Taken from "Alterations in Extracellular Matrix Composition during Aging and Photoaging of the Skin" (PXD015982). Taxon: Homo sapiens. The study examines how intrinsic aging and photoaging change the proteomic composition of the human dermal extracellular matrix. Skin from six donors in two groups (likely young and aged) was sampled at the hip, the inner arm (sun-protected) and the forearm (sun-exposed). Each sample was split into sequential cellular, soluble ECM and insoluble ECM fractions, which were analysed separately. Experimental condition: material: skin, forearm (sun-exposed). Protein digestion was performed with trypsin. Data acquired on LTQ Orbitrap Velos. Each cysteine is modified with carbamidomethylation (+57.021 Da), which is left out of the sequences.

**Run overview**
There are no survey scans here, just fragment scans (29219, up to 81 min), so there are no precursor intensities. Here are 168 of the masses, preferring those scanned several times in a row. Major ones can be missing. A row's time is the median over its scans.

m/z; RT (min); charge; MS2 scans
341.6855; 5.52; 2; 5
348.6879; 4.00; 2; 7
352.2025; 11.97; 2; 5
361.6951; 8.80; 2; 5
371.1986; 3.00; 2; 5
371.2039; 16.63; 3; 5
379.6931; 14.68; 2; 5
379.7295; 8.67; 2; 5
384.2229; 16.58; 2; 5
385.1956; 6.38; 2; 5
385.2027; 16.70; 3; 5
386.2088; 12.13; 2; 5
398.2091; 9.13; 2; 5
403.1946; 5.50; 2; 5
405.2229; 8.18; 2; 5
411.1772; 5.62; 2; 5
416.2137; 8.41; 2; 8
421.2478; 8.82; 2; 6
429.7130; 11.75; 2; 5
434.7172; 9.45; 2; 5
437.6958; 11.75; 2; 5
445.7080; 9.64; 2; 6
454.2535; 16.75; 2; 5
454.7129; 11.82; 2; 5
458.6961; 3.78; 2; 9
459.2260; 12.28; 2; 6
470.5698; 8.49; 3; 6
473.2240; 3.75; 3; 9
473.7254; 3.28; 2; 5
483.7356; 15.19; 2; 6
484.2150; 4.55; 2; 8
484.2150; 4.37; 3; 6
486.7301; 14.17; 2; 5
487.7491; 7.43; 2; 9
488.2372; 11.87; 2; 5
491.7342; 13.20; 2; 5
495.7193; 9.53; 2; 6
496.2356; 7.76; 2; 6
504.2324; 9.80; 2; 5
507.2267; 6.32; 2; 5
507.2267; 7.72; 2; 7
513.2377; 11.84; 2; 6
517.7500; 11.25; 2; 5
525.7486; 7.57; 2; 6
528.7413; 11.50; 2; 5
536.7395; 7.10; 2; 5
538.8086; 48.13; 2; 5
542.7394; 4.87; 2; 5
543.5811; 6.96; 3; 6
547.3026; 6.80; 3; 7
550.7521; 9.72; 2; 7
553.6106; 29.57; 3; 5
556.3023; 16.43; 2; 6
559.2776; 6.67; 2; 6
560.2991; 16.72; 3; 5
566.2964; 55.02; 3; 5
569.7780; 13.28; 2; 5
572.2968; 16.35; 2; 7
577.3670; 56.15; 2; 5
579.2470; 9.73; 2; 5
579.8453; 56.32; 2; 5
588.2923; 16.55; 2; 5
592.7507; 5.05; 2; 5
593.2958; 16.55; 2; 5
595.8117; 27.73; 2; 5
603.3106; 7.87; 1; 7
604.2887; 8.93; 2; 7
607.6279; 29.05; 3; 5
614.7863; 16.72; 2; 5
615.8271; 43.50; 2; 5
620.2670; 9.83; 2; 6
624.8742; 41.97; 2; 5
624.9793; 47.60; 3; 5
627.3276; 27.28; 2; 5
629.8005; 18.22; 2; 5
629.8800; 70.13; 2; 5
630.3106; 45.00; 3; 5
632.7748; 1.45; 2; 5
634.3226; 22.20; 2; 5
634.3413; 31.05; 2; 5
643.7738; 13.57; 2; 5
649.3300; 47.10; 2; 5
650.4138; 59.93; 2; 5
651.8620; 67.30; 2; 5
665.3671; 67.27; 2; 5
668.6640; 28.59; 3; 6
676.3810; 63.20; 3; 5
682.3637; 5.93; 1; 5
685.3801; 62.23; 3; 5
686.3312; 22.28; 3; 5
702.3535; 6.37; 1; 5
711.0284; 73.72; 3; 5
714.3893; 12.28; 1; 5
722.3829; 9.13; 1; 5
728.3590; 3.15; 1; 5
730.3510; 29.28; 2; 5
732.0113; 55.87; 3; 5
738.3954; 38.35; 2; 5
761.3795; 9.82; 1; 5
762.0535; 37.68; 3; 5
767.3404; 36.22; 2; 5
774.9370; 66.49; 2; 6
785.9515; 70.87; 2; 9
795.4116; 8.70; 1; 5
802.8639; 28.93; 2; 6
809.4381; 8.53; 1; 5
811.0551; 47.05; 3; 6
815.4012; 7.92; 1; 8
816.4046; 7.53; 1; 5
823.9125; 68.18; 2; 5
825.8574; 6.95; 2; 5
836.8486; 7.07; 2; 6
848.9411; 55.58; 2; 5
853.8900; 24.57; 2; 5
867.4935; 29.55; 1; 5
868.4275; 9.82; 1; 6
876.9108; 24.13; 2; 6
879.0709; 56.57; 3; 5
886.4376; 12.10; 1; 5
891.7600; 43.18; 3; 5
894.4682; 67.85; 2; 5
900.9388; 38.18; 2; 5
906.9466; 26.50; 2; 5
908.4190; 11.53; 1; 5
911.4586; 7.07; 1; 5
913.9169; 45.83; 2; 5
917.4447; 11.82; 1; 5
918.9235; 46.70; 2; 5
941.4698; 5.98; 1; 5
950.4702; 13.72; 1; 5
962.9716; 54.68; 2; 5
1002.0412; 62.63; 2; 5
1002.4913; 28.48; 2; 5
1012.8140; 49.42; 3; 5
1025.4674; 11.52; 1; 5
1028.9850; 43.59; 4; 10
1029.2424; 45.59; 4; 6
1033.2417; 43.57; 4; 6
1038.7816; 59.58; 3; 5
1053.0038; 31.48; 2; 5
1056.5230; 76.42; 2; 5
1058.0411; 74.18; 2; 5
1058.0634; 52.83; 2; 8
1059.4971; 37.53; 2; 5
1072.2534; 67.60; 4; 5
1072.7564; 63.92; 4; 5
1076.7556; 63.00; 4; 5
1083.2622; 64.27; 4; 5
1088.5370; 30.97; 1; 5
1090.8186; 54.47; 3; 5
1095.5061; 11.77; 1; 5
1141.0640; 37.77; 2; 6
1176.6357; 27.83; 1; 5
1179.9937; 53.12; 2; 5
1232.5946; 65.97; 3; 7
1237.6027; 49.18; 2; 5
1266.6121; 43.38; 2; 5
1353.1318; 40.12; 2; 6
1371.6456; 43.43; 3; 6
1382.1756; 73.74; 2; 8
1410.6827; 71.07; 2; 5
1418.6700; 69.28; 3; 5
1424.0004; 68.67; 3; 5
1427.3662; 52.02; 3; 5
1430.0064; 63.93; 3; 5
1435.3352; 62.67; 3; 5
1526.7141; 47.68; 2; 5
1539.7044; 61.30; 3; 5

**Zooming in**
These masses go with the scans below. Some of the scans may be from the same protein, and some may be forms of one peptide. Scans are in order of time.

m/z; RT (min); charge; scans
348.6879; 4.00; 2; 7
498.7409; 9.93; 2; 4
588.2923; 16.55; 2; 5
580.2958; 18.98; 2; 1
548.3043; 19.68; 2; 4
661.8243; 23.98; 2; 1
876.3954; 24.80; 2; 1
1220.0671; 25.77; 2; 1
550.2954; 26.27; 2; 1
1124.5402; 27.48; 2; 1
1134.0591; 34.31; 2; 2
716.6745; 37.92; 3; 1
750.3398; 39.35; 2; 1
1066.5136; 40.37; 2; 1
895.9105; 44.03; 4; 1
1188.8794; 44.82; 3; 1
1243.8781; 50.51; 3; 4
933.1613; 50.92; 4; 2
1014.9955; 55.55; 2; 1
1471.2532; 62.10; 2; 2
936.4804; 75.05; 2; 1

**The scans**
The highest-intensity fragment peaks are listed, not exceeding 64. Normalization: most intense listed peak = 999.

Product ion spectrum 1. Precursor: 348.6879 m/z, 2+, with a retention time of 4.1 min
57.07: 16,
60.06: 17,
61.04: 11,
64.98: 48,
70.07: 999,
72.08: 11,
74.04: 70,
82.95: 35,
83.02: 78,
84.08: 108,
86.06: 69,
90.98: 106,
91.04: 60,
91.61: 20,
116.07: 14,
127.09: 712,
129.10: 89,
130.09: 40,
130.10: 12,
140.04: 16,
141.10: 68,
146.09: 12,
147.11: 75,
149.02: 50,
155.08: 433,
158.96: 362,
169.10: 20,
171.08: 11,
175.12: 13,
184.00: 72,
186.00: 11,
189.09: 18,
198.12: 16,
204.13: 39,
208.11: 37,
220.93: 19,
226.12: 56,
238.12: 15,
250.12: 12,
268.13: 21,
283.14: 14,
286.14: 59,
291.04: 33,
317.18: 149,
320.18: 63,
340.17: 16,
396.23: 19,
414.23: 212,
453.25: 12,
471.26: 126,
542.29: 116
Sequence: GPAGPP[Oxidation]GK (more likely than not, 75%)
Source protein: Collagen alpha-2(I) chain (COL1A2, P08123), if the peptide is right
Assignments:
147.11 → y1
204.13 → y2
317.18 → y3
414.23 → y4
471.26 → y5
542.29 → y6
320.18 → y7²⁺
155.08 → b2
226.12 → b3
283.14 → b4
129.10 → y1-H2O
130.09 → y1-NH3
396.23 → y4-H2O
208.11 → b3-H2O
127.09 → a2
198.12 → a3
340.17 → precursor-NH3²⁺
141.10 → internal-PA-CO
169.10 → internal-PA
171.08 → internal-P[Oxidation]G
268.13 → internal-GPP[Oxidation]
70.07 → immonium P
84.08 → immonium K-NH3

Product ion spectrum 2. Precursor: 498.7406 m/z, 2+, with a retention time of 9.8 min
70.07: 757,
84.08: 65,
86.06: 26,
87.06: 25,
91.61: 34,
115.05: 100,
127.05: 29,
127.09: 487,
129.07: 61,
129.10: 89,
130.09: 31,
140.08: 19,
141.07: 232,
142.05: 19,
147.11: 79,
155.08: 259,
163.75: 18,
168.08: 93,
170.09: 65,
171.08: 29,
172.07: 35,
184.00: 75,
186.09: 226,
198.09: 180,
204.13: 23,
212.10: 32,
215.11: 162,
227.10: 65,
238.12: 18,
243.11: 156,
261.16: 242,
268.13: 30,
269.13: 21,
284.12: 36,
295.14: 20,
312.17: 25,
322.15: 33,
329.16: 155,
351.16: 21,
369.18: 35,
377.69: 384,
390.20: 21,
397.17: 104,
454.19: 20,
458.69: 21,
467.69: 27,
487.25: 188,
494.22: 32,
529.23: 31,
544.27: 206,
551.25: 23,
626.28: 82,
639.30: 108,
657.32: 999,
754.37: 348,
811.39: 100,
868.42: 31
Sequence: GGAGPP[Oxidation]GPEGGK (highly likely, 90%)
Source protein: Collagen alpha-1(III) chain (COL3A1, P02461)
Assignments:
147.11 → y1
204.13 → y2
261.16 → y3
390.20 → y4
487.25 → y5
544.27 → y6
657.32 → y7
329.16 → y7²⁺
754.37 → y8
377.69 → y8²⁺
811.39 → y9
115.05 → b2
186.09 → b3
243.11 → b4
129.10 → y1-H2O
130.09 → y1-NH3
639.30 → y7-H2O
369.18 → y8-NH3²⁺
168.08 → b3-H2O
322.15 → b5-H2O
87.06 → a2
215.11 → a4
127.09 → internal-GP-CO
129.07 → internal-GA
155.08 → internal-GP
171.08 → internal-P[Oxidation]G
227.10 → internal-PE
268.13 → internal-GPP[Oxidation]
284.12 → internal-GPE
397.17 → internal-P[Oxidation]GPE
454.19 → internal-P[Oxidation]GPEG
494.22 → internal-PP[Oxidation]GPE
551.25 → internal-PP[Oxidation]GPEG
70.07 → immonium P
84.08 → immonium K-NH3

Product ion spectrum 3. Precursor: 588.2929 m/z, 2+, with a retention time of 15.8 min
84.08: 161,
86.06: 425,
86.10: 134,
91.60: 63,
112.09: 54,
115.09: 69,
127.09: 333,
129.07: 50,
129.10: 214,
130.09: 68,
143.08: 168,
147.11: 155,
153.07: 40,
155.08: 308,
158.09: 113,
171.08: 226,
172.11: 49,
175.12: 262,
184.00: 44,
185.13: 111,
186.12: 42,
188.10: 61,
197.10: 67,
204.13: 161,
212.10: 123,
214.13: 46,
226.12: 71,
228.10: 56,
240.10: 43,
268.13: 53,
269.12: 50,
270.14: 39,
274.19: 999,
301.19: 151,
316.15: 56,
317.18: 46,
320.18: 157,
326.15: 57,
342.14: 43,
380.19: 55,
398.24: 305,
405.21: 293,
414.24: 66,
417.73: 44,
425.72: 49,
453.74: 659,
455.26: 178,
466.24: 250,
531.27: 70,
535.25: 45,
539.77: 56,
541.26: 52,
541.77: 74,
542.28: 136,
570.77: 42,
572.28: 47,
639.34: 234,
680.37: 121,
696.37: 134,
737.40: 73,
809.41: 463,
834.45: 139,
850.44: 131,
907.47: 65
Sequence: GGPGGP[Oxidation]GPQGPPGK (more likely than not, 70%)
Source protein: Collagen alpha-1(III) chain (COL3A1, P02461), if the peptide is right
Assignments:
147.11 → y1
204.13 → y2
301.19 → y3
398.24 → y4
455.26 → y5
680.37 → y7
737.40 → y8
850.44 → y9
425.72 → y9²⁺
907.47 → y10
531.27 → y12²⁺
212.10 → b3
269.12 → b4
326.15 → b5
129.10 → y1-H2O
130.09 → y1-NH3
186.12 → y2-H2O
84.08 → immonium K-NH3

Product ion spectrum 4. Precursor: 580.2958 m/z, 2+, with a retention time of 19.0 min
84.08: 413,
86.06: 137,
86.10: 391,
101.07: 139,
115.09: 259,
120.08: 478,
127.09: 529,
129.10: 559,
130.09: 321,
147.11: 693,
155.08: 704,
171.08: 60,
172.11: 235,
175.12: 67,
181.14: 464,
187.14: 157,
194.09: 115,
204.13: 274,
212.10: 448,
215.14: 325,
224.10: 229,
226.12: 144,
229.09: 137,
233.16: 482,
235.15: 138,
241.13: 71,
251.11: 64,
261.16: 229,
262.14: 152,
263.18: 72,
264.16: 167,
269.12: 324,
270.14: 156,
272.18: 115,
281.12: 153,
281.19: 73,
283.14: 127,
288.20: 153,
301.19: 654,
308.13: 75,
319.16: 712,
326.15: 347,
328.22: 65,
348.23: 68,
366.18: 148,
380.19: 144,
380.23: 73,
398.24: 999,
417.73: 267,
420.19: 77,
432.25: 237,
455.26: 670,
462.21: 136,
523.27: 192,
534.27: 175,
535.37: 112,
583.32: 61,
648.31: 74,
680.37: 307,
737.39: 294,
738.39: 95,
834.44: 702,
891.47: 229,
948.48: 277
Sequence: GGPGGPGPQGPPGK (almost certain, 99%)
Source protein: Collagen alpha-1(III) chain (COL3A1, P02461)
Assignments:
147.11 → y1
204.13 → y2
301.19 → y3
398.24 → y4
455.26 → y5
583.32 → y6
680.37 → y7
737.39 → y8
834.44 → y9
417.73 → y9²⁺
891.47 → y10
948.48 → y11
523.27 → y12²⁺
212.10 → b3
269.12 → b4
326.15 → b5
129.10 → y1-H2O
130.09 → y1-NH3
194.09 → b3-H2O
251.11 → b4-H2O
308.13 → b5-H2O
462.21 → b7-H2O
241.13 → a4
127.09 → internal-GP-CO
155.08 → internal-GP
226.12 → internal-PQ
283.14 → internal-GPQ
366.18 → internal-PGGPG
380.19 → internal-PGPQ
534.27 → internal-PGPQGP
84.08 → immonium K-NH3
101.07 → immonium Q

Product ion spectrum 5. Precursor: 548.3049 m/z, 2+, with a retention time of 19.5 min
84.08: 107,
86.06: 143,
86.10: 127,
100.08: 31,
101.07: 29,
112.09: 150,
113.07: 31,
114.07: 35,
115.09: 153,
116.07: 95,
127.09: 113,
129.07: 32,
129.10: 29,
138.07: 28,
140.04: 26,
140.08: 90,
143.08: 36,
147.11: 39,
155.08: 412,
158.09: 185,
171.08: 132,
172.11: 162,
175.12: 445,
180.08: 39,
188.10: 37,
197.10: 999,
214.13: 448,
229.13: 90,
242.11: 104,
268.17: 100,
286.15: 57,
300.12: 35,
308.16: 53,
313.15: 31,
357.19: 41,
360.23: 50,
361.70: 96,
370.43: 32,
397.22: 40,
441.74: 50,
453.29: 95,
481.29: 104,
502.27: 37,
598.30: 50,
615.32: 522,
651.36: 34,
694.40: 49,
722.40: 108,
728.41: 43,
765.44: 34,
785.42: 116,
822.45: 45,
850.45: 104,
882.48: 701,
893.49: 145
Sequence: GRPGLP[Oxidation]GAAGAR (highly likely, 90%)
Source protein: Collagen alpha-1(III) chain (COL3A1, P02461)
Assignments:
175.12 → y1
502.27 → y6
615.32 → y7
308.16 → y7²⁺
728.41 → y8
785.42 → y9
882.48 → y10
441.74 → y10²⁺
214.13 → b2
481.29 → b5
651.36 → b7
722.40 → b8
361.70 → b8²⁺
397.22 → b9²⁺
850.45 → b10
158.09 → y1-NH3
229.13 → y2-NH3
286.15 → y3-NH3
357.19 → y4-NH3
598.30 → y7-NH3
197.10 → b2-NH3
453.29 → a5
694.40 → a8
822.45 → a10
101.07 → internal-GA-CO
115.09 → internal-AA-CO
127.09 → internal-PG-CO
129.07 → internal-GA
143.08 → internal-AA
155.08 → internal-PG
171.08 → internal-P[Oxidation]G
242.11 → internal-P[Oxidation]GA
268.17 → internal-PGL
313.15 → internal-P[Oxidation]GAA
86.10 → immonium L/I
112.09 → immonium R-NH3

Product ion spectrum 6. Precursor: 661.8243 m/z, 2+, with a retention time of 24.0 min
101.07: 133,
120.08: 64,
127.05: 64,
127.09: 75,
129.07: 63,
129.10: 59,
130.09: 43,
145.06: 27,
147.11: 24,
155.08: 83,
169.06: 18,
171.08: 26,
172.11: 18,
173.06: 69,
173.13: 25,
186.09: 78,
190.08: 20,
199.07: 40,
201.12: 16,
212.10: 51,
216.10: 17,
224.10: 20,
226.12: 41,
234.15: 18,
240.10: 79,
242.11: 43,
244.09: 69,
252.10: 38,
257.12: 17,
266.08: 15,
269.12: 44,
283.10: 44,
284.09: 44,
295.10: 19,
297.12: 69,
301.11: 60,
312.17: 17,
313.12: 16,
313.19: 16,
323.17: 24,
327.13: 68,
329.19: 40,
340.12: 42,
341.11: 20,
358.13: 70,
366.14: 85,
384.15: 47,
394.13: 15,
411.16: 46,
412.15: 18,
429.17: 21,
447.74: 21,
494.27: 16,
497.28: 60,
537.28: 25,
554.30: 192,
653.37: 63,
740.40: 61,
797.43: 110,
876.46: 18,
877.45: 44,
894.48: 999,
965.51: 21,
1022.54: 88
Sequence: GDQGAPGSVGPAGPR (almost certain, 99%)
Source protein: Collagen alpha-2(I) chain (COL1A2, P08123)
Assignments:
329.19 → y3
497.28 → y5
554.30 → y6
653.37 → y7
740.40 → y8
797.43 → y9
894.48 → y10
447.74 → y10²⁺
965.51 → y11
1022.54 → y12
173.06 → b2
301.11 → b3
358.13 → b4
429.17 → b5
312.17 → y3-NH3
537.28 → y6-NH3
876.46 → y10-H2O
877.45 → y10-NH3
283.10 → b3-H2O
284.09 → b3-NH3
340.12 → b4-H2O
341.11 → b4-NH3
411.16 → b5-H2O
412.15 → b5-NH3
145.06 → a2
127.09 → internal-PG-CO
129.07 → internal-GA
155.08 → internal-PG
186.09 → internal-QG
216.10 → internal-DQ-CO
224.10 → internal-PGS-H2O
226.12 → internal-GAP
242.11 → internal-PGS
244.09 → internal-DQ
257.12 → internal-QGA
323.17 → internal-PAGP
101.07 → immonium Q

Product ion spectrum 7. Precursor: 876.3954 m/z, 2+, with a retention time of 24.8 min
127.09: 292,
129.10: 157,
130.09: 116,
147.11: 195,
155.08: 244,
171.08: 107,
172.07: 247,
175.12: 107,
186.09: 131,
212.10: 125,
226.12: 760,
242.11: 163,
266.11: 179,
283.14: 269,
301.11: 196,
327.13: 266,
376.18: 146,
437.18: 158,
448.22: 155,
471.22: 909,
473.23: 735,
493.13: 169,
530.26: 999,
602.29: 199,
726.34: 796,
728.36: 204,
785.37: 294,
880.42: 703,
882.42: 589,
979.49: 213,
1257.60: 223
Sequence: NGETGP[Oxidation]QGPP[Oxidation]GPTGPGGDK (less likely, 30%) or NGETGPQGP[Oxidation]P[Oxidation]GPTGPGGDK (less likely, 30%) or NGETGP[Oxidation]QGP[Oxidation]PGPTGPGGDK (less likely, 15%)
The peaks do not settle the modification site.
Source protein: Collagen alpha-1(III) chain (COL3A1, P02461), if the peptide is right
Assignments for the first candidate:
147.11 → y1
376.18 → y4
473.23 → y5
530.26 → y6
728.36 → y8
785.37 → y9
726.34 → y16²⁺
172.07 → b2
301.11 → b3
129.10 → y1-H2O
130.09 → y1-NH3
880.42 → y10-H2O
127.09 → internal-GP-CO
155.08 → internal-GP
171.08 → internal-GP[Oxidation]
186.09 → internal-QG
212.10 → internal-GPG
242.11 → internal-P[Oxidation]Q
283.14 → internal-QGP
327.13 → internal-PGGD

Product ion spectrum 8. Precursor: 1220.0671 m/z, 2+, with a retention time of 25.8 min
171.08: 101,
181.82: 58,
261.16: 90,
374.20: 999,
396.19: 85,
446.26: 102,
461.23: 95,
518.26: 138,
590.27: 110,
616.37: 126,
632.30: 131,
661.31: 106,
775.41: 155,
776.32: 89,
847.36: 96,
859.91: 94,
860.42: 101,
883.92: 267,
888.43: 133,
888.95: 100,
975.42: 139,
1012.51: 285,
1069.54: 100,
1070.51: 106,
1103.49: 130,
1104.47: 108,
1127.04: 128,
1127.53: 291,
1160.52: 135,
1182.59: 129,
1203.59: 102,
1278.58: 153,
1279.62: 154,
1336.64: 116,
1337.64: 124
Sequence: GEP[Oxidation]GPQGHAGAQGPP[Oxidation]GPP[Oxidation]GINGSP[Oxidation]GGK (more likely than not, 70%)
Source protein: Collagen alpha-1(III) chain (COL3A1, P02461), if the peptide is right
Assignments:
261.16 → y3
374.20 → y4
461.23 → y5
518.26 → y6
632.30 → y7
1012.51 → y11
1069.54 → y12
1182.59 → y13
1279.62 → y14
1336.64 → y15
1070.51 → y24²⁺
1127.04 → y25²⁺
776.32 → b8
847.36 → b9
975.42 → b11
1103.49 → b12
1160.52 → b13
171.08 → internal-P[Oxidation]G
396.19 → internal-P[Oxidation]GPQ
590.27 → internal-P[Oxidation]GPQGH
1127.53 → y25²⁺ 13C
1337.64 → y15 13C

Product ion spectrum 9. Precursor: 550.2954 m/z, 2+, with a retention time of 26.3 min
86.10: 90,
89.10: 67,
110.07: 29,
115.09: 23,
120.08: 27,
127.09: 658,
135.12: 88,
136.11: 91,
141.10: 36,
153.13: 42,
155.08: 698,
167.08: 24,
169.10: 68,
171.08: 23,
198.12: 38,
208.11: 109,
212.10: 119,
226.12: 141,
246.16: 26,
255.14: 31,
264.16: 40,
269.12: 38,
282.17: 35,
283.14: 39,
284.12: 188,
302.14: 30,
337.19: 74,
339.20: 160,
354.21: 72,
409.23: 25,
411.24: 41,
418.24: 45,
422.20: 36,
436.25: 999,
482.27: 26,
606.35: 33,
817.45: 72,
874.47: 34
Sequence: GPAGPNGIPGEK[Label:13C(6)] (almost certain, 99%)
Source protein: Collagen alpha-1(III) chain (COL3A1, P02461)
Assignments:
153.13 → y1
282.17 → y2
339.20 → y3
436.25 → y4
606.35 → y6
817.45 → y8
409.23 → y8²⁺
874.47 → y9
155.08 → b2
226.12 → b3
283.14 → b4
135.12 → y1-H2O
136.11 → y1-NH3
264.16 → y2-H2O
418.24 → y4-H2O
208.11 → b3-H2O
127.09 → a2
198.12 → a3
255.14 → a4
141.10 → internal-PA-CO
169.10 → internal-PA
212.10 → internal-PN
269.12 → internal-GPN
284.12 → internal-PGE
86.10 → immonium L/I

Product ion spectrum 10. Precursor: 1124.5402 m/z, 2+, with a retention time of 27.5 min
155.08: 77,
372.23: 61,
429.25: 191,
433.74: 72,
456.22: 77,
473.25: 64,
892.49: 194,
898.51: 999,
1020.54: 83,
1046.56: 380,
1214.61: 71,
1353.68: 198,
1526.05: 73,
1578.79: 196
Sequence: GENGSPGAPGAP[Oxidation]GHPGPP[Oxidation]GPVGPAGK (less likely, 35%)
Source protein: Collagen alpha-1(III) chain (COL3A1, P02461), if the peptide is right
Assignments:
372.23 → y4
429.25 → y5
892.49 → y10
1046.56 → y12
1353.68 → y15
1578.79 → y18
155.08 → internal-PG

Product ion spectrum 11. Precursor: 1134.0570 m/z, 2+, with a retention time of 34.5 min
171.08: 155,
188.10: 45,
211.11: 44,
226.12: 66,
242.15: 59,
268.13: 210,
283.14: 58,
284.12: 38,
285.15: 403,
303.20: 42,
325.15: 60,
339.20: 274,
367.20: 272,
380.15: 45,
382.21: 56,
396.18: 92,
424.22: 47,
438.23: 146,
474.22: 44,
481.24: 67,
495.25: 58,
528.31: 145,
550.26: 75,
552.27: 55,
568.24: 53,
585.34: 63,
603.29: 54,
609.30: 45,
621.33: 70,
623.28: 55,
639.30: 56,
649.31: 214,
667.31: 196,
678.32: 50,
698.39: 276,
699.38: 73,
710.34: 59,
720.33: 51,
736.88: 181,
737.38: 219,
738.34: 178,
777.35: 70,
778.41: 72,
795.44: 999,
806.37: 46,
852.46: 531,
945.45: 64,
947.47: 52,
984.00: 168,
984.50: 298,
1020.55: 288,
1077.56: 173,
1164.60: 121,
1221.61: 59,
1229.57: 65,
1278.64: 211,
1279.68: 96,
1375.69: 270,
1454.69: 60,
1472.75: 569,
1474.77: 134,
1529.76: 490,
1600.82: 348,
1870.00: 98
Sequence: GEGGPP[Oxidation]GVAGPPGGSGPAGPP[Oxidation]GPQGVK (more likely than not, 75%)
Source protein: Collagen alpha-1(III) chain (COL3A1, P02461), if the peptide is right
Assignments:
303.20 → y3
528.31 → y5
585.34 → y6
698.39 → y7
795.44 → y8
852.46 → y9
1020.55 → y11
1077.56 → y12
1164.60 → y13
1221.61 → y14
1278.64 → y15
1375.69 → y16
1472.75 → y17
736.88 → y17²⁺
1529.76 → y18
1600.82 → y19
984.00 → y23²⁺
568.24 → b7
667.31 → b8
738.34 → b9
778.41 → y8-NH3
380.15 → b5-H2O
720.33 → b9-H2O
777.35 → b10-H2O
1229.57 → b16-H2O
1454.69 → b19-H2O
710.34 → a9
171.08 → internal-P[Oxidation]G
211.11 → internal-PP[Oxidation]
226.12 → internal-PQ
268.13 → internal-GPP[Oxidation]
283.14 → internal-GPQ
285.15 → internal-QGV
325.15 → internal-GGPP[Oxidation]
367.20 → internal-PP[Oxidation]GV
382.21 → internal-PQGV
438.23 → internal-PP[Oxidation]GVA
495.25 → internal-PP[Oxidation]GVAG
550.26 → internal-PP[Oxidation]GPQG
737.38 → y17²⁺ 13C
984.50 → y23²⁺ 13C

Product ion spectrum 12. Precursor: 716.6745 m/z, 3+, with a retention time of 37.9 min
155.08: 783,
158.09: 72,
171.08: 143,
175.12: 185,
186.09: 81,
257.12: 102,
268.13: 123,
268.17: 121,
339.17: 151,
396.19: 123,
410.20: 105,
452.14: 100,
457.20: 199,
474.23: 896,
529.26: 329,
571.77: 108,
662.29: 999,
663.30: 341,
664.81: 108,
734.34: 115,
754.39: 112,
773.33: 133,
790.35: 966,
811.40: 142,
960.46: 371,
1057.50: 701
Sequence: GAAGPP[Oxidation]GPP[Oxidation]GAAGTPGLQGMP[Oxidation]GER (less likely, 30%)
Source protein: Collagen alpha-1(III) chain (COL3A1, P02461), if the peptide is right
Assignments:
175.12 → y1
474.23 → y4
662.29 → y6
790.35 → y7
960.46 → y9
1057.50 → y10
529.26 → y10²⁺
257.12 → b4
734.34 → b9
158.09 → y1-NH3
457.20 → y4-NH3
773.33 → y7-NH3
155.08 → internal-GP
171.08 → internal-P[Oxidation]G
186.09 → internal-QG
268.13 → internal-GPP[Oxidation]
268.17 → internal-PGL
339.17 → internal-AGPP[Oxidation]
410.20 → internal-PP[Oxidation]GAA

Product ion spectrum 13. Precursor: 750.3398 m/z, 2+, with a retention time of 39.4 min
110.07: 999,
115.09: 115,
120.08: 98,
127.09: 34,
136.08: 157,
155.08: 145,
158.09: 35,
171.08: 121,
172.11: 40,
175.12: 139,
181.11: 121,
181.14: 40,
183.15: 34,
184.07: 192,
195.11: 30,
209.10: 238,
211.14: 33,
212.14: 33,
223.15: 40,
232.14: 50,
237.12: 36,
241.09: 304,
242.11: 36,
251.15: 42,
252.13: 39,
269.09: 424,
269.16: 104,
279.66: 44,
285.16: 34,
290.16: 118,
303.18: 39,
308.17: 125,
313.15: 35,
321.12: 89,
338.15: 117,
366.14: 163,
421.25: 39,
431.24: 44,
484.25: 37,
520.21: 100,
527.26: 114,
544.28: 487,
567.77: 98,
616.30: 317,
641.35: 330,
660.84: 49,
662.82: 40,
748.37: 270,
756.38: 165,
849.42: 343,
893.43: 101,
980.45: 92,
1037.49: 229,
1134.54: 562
Sequence: GD[Dehydrated]GGPPGMTGFP[Oxidation]GAAGR (highly likely, 90%)
Source protein: Collagen alpha-2(I) chain (COL1A2, P08123)
Assignments:
175.12 → y1
232.14 → y2
303.18 → y3
431.24 → y5
544.28 → y6
748.37 → y8
849.42 → y9
980.45 → y10
1037.49 → y11
1134.54 → y12
567.77 → y12²⁺
616.30 → y13²⁺
269.09 → b4
366.14 → b5
520.21 → b7
158.09 → y1-NH3
527.26 → y6-NH3
184.07 → a3
241.09 → a4
338.15 → a5
127.09 → internal-GP-CO
155.08 → internal-GP
171.08 → internal-P[Oxidation]G
195.11 → internal-PP
242.11 → internal-P[Oxidation]GA
252.13 → internal-GPP
313.15 → internal-P[Oxidation]GAA
120.08 → immonium F

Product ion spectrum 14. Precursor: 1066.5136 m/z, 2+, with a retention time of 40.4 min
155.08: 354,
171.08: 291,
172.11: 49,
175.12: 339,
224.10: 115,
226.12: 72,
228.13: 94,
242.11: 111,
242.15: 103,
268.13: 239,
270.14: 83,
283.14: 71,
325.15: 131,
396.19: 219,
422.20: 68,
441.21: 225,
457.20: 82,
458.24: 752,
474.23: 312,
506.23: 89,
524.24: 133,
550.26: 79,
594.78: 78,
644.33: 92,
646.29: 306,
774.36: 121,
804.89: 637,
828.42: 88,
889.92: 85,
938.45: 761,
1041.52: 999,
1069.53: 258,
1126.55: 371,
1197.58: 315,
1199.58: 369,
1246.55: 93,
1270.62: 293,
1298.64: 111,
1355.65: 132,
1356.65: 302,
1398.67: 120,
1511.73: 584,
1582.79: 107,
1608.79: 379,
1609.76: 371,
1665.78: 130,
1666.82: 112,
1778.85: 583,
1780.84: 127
Sequence: GAAGPP[Oxidation]GPP[Oxidation]GAAGTPGLQGMPGER (highly likely, 90%)
Source protein: Collagen alpha-1(III) chain (COL3A1, P02461)
Assignments:
175.12 → y1
458.24 → y4
646.29 → y6
774.36 → y7
1041.52 → y10
1199.58 → y12
1270.62 → y13
1398.67 → y15
1511.73 → y16
1608.79 → y17
804.89 → y17²⁺
1665.78 → y18
1778.85 → y19
889.92 → y19²⁺
938.45 → y20²⁺
524.24 → b7
441.21 → y4-NH3
506.23 → b7-H2O
172.11 → a3
155.08 → internal-GP
171.08 → internal-P[Oxidation]G
226.12 → internal-AGP
242.11 → internal-P[Oxidation]GA
242.15 → internal-LQ
268.13 → internal-GPP[Oxidation]
325.15 → internal-GPP[Oxidation]G

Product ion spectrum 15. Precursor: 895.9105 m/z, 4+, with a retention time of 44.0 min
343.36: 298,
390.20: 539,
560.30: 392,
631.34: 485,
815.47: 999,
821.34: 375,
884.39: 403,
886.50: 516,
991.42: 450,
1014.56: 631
Sequence: GSEGSPGHPGQP[Oxidation]GPP[Oxidation]GP[Oxidation]P[Oxidation]GAPGPCCGGVGAAAIAGIGGEK (less likely, 10%) or GSEGSPGHPGQP[Oxidation]GP[Oxidation]P[Oxidation]GPP[Oxidation]GAPGPCCGGVGAAAIAGIGGEK (less likely, 10%) or GSEGSPGHPGQP[Oxidation]GP[Oxidation]P[Oxidation]GPPGAP[Oxidation]GPCCGGVGAAAIAGIGGEK (less likely, 10%) or GSEGSPGHPGQP[Oxidation]GPP[Oxidation]GP[Oxidation]PGAP[Oxidation]GPCCGGVGAAAIAGIGGEK (less likely, 10%)
The peaks do not settle the modification site.
Source protein: Collagen alpha-1(III) chain (COL3A1, P02461), if the peptide is right
Assignments for the first candidate:
390.20 → y4
560.30 → y6
631.34 → y7
815.47 → y9
886.50 → y10
1014.56 → y12
991.42 → b11

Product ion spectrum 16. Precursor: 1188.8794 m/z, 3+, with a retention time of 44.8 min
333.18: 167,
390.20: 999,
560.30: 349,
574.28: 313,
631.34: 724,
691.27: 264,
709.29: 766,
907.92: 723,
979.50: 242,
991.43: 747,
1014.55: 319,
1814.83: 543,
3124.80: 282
Sequence: GSEGSPGHPGQP[Oxidation]GPP[Oxidation]GPPGAP[Oxidation]GPCCGGVGAAAIAGIGGEK (less likely, 10%) or GSEGSPGHPGQP[Oxidation]GPPGPP[Oxidation]GAP[Oxidation]GPCCGGVGAAAIAGIGGEK (less likely, 10%) or GSEGSPGHPGQPGPP[Oxidation]GPP[Oxidation]GAP[Oxidation]GPCCGGVGAAAIAGIGGEK (less likely, 10%)
The peaks do not settle the modification site.
Source protein: Collagen alpha-1(III) chain (COL3A1, P02461), if the peptide is right
Assignments for the first candidate:
333.18 → y3
390.20 → y4
560.30 → y6
631.34 → y7
1014.55 → y12
1814.83 → y20
907.92 → y20²⁺
709.29 → b8
991.43 → b11
691.27 → b8-H2O

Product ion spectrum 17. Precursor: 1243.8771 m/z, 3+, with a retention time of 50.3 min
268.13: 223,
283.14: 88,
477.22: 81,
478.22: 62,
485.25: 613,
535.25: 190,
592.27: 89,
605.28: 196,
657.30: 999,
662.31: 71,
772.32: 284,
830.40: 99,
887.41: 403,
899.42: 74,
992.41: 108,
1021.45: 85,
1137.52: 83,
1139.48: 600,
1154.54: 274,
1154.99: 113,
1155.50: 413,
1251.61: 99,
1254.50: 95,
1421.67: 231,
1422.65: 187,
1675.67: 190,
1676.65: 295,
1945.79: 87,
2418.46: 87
Sequence: GPQGHQGPAGP[Oxidation]PGPP[Oxidation]GP[Oxidation]PGPP[Oxidation]GVSGGGYDFGYDGDFYR (less likely, 10%) or GPQGHQGPAGPP[Oxidation]GPP[Oxidation]GP[Oxidation]PGP[Oxidation]PGVSGGGYDFGYDGDFYR (less likely, 10%) or GPQGHQGPAGP[Oxidation]PGPP[Oxidation]GPP[Oxidation]GP[Oxidation]PGVSGGGYDFGYDGDFYR (less likely, 10%) or GPQGHQGPAGP[Oxidation]PGPP[Oxidation]GPPGP[Oxidation]P[Oxidation]GVSGGGYDFGYDGDFYR (less likely, 5%)
The peaks do not settle the modification site.
Source protein: Collagen alpha-2(I) chain (COL1A2, P08123), if the peptide is right
Assignments for the first candidate:
485.25 → y3
657.30 → y5
772.32 → y6
992.41 → y8
1139.48 → y9
1254.50 → y10
1675.67 → y15
1021.45 → y19²⁺
1154.99 → y22²⁺
283.14 → b3
477.22 → b5
605.28 → b6
662.31 → b7
830.40 → b9
887.41 → b10
1154.54 → b13
1251.61 → b14
1421.67 → b16
1137.52 → b13-NH3
268.13 → internal-GP[Oxidation]P
535.25 → internal-P[Oxidation]PGPP[Oxidation]G

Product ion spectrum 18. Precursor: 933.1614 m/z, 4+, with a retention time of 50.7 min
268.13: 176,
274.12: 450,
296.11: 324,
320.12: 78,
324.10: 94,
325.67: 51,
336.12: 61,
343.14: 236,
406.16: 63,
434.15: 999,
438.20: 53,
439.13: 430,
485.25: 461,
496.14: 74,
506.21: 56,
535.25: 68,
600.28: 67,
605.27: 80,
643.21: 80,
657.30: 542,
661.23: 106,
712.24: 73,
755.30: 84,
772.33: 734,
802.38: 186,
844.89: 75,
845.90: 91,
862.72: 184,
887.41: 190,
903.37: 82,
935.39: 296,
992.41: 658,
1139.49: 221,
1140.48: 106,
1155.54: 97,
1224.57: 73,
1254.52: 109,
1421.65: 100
Sequence: GPQGHQGPAGPP[Oxidation]GPP[Oxidation]GP[Oxidation]PGP[Oxidation]PGVSGGGYDFGYDGDFYR (less likely, 10%) or GPQGHQGPAGP[Oxidation]P[Oxidation]GPPGPP[Oxidation]GP[Oxidation]PGVSGGGYDFGYDGDFYR (less likely, 10%) or GPQGHQGPAGP[Oxidation]P[Oxidation]GPPGP[Oxidation]PGPP[Oxidation]GVSGGGYDFGYDGDFYR (less likely, 10%)
The peaks do not settle the modification site.
Source protein: Collagen alpha-2(I) chain (COL1A2, P08123), if the peptide is right
Assignments for the first candidate:
485.25 → y3
600.28 → y4
657.30 → y5
772.33 → y6
935.39 → y7
992.41 → y8
1139.49 → y9
1254.52 → y10
605.27 → b6
887.41 → b10
1421.65 → b16
844.89 → b19²⁺
755.30 → y6-NH3
268.13 → internal-GPP[Oxidation]
320.12 → internal-DFG
336.12 → internal-GYD
535.25 → internal-PP[Oxidation]GPP[Oxidation]G

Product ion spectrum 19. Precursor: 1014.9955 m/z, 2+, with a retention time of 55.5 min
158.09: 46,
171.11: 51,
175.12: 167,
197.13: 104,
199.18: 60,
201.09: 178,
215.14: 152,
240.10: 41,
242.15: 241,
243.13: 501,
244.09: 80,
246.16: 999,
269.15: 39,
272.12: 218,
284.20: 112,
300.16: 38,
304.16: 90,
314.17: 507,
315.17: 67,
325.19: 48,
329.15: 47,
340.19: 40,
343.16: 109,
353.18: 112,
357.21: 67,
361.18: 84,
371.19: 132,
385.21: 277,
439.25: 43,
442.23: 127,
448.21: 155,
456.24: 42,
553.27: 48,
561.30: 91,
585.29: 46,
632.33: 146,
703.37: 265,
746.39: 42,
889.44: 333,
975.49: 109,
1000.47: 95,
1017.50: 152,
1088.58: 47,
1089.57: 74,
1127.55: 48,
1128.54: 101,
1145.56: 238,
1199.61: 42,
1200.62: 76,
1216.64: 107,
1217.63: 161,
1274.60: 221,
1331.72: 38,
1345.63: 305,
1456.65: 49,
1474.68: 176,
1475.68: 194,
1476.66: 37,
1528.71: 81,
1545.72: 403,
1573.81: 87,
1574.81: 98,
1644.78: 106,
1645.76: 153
Sequence: LEAAVAEAEQQGEAALSDAR (almost certain, 99%)
Source protein: Keratin, type II cuticular Hb5 (KRT85, P78386) (or a close relative)
Assignments:
175.12 → y1
246.16 → y2
361.18 → y3
448.21 → y4
561.30 → y5
632.33 → y6
703.37 → y7
889.44 → y9
1017.50 → y10
1145.56 → y11
1274.60 → y12
1345.63 → y13
1474.68 → y14
1545.72 → y15
1644.78 → y16
243.13 → b2
314.17 → b3
385.21 → b4
158.09 → y1-NH3
1000.47 → y10-NH3
1127.55 → y11-H2O
1456.65 → y14-H2O
215.14 → a2
357.21 → a4
171.11 → internal-AV
201.09 → internal-EA
242.15 → internal-AAV
272.12 → internal-EAA
300.16 → internal-VAE
329.15 → internal-AEQ
371.19 → internal-EAAV
1475.68 → y14 13C

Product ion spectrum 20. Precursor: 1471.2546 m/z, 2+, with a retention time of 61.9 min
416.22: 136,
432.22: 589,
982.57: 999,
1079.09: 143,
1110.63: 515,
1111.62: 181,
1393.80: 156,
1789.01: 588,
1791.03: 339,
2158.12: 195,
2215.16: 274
Sequence: GPSGEAGTAGPP[Oxidation]GTP[Oxidation]GPQGLLGAPGILGLP[Oxidation]GSR (less likely, 25%) or GPSGEAGTAGPP[Oxidation]GTP[Oxidation]GPQGLLGAP[Oxidation]GILGLPGSR (less likely, 10%)
The peaks do not settle the modification site.
Source protein: Collagen alpha-2(I) chain (COL1A2, P08123), if the peptide is right
Assignments for the first candidate:
432.22 → y4
982.57 → y10
1110.63 → y12
1393.80 → y15
1789.01 → y19
1079.09 → y23²⁺

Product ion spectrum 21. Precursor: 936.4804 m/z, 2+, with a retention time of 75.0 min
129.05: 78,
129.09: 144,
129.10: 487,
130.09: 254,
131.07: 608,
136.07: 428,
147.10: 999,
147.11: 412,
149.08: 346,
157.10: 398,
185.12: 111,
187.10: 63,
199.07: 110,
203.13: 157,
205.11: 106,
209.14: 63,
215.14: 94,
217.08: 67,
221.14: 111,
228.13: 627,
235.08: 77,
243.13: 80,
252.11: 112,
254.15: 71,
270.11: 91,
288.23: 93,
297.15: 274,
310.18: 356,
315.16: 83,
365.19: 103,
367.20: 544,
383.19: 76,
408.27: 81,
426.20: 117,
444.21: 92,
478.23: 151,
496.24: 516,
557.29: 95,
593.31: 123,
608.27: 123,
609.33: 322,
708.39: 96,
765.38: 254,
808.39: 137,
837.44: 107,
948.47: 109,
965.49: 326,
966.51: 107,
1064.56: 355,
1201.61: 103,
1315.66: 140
Sequence: [Carbamyl]-LASELNHVQEVLEGYK (highly likely, 90%)
Source protein: Keratin, type II cuticular Hb5 (KRT85, P78386) (or a close relative)
Assignments:
147.11 → y1
310.18 → y2
367.20 → y3
496.24 → y4
609.33 → y5
708.39 → y6
837.44 → y7
965.49 → y8
1064.56 → y9
1201.61 → y10
1315.66 → y11
157.10 → b1
228.13 → b2
315.16 → b3
444.21 → b4
557.29 → b5
808.39 → b7
130.09 → y1-NH3
478.23 → y4-H2O
948.47 → y8-NH3
297.15 → b3-H2O
426.20 → b4-H2O
129.10 → a1
199.07 → internal-SE-H2O
215.14 → internal-EL-CO
217.08 → internal-SE
243.13 → internal-EL
252.11 → internal-NH
365.19 → internal-LNH
136.07 → immonium Y

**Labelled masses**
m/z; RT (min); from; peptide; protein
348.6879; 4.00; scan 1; GPAGPP[Oxidation]GK (uncertain); COL1A2, if the peptide is right
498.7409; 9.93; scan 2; GGAGPP[Oxidation]GPEGGK; COL3A1
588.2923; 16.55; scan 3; GGPGGP[Oxidation]GPQGPPGK (uncertain); COL3A1, if the peptide is right
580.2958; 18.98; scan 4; GGPGGPGPQGPPGK; COL3A1
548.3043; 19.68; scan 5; GRPGLP[Oxidation]GAAGAR; COL3A1
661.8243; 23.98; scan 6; GDQGAPGSVGPAGPR; COL1A2
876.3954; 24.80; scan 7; NGETGP[Oxidation]QGPP[Oxidation]GPTGPGGDK (only a guess); COL3A1, if the peptide is right
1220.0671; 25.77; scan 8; GEP[Oxidation]GPQGHAGAQGPP[Oxidation]GPP[Oxidation]GINGSP[Oxidation]GGK (uncertain); COL3A1, if the peptide is right
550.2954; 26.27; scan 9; GPAGPNGIPGEK[Label:13C(6)]; COL3A1
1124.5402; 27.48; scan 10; GENGSPGAPGAP[Oxidation]GHPGPP[Oxidation]GPVGPAGK (only a guess); COL3A1, if the peptide is right
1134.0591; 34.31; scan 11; GEGGPP[Oxidation]GVAGPPGGSGPAGPP[Oxidation]GPQGVK (uncertain); COL3A1, if the peptide is right
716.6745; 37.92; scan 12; GAAGPP[Oxidation]GPP[Oxidation]GAAGTPGLQGMP[Oxidation]GER (only a guess); COL3A1, if the peptide is right
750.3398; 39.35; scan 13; GD[Dehydrated]GGPPGMTGFP[Oxidation]GAAGR; COL1A2
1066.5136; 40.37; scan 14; GAAGPP[Oxidation]GPP[Oxidation]GAAGTPGLQGMPGER; COL3A1
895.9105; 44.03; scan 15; GSEGSPGHPGQP[Oxidation]GPP[Oxidation]GP[Oxidation]P[Oxidation]GAPGPCCGGVGAAAIAGIGGEK (only a guess); COL3A1, if the peptide is right
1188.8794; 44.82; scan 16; GSEGSPGHPGQP[Oxidation]GPP[Oxidation]GPPGAP[Oxidation]GPCCGGVGAAAIAGIGGEK (only a guess); COL3A1, if the peptide is right
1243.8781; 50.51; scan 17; GPQGHQGPAGP[Oxidation]PGPP[Oxidation]GP[Oxidation]PGPP[Oxidation]GVSGGGYDFGYDGDFYR (only a guess); COL1A2, if the peptide is right
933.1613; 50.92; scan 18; GPQGHQGPAGPP[Oxidation]GPP[Oxidation]GP[Oxidation]PGP[Oxidation]PGVSGGGYDFGYDGDFYR (only a guess); COL1A2, if the peptide is right
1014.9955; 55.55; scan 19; LEAAVAEAEQQGEAALSDAR; KRT85 (or a close relative)
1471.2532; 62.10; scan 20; GPSGEAGTAGPP[Oxidation]GTP[Oxidation]GPQGLLGAPGILGLP[Oxidation]GSR (only a guess); COL1A2, if the peptide is right
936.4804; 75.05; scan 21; [Carbamyl]-LASELNHVQEVLEGYK; KRT85 (or a close relative)

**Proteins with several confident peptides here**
- Scans 2, 4, 5, 9 and 14: 5 peptides of Collagen alpha-1(III) chain (COL3A1, P02461). These scans cover residues 309-320, 492-503, 597-610 and 696-731 of its 1466 residues. Scans 3, 7, 8, 10, 11, 12, 15 and 16 may belong here too.
- Scans 6 and 13: 2 peptides of Collagen alpha-2(I) chain (COL1A2, P08123). These scans cover residues 778-794 and 1039-1053 of its 1366 residues. Scans 1, 17, 18 and 20 may belong here too.
- Scans 19 and 21: 2 peptides of Keratin, type II cuticular Hb5 (KRT85, P78386). These scans cover residues 193-208 and 363-382 of its 507 residues. 1 of the peptides could also come from a close relative.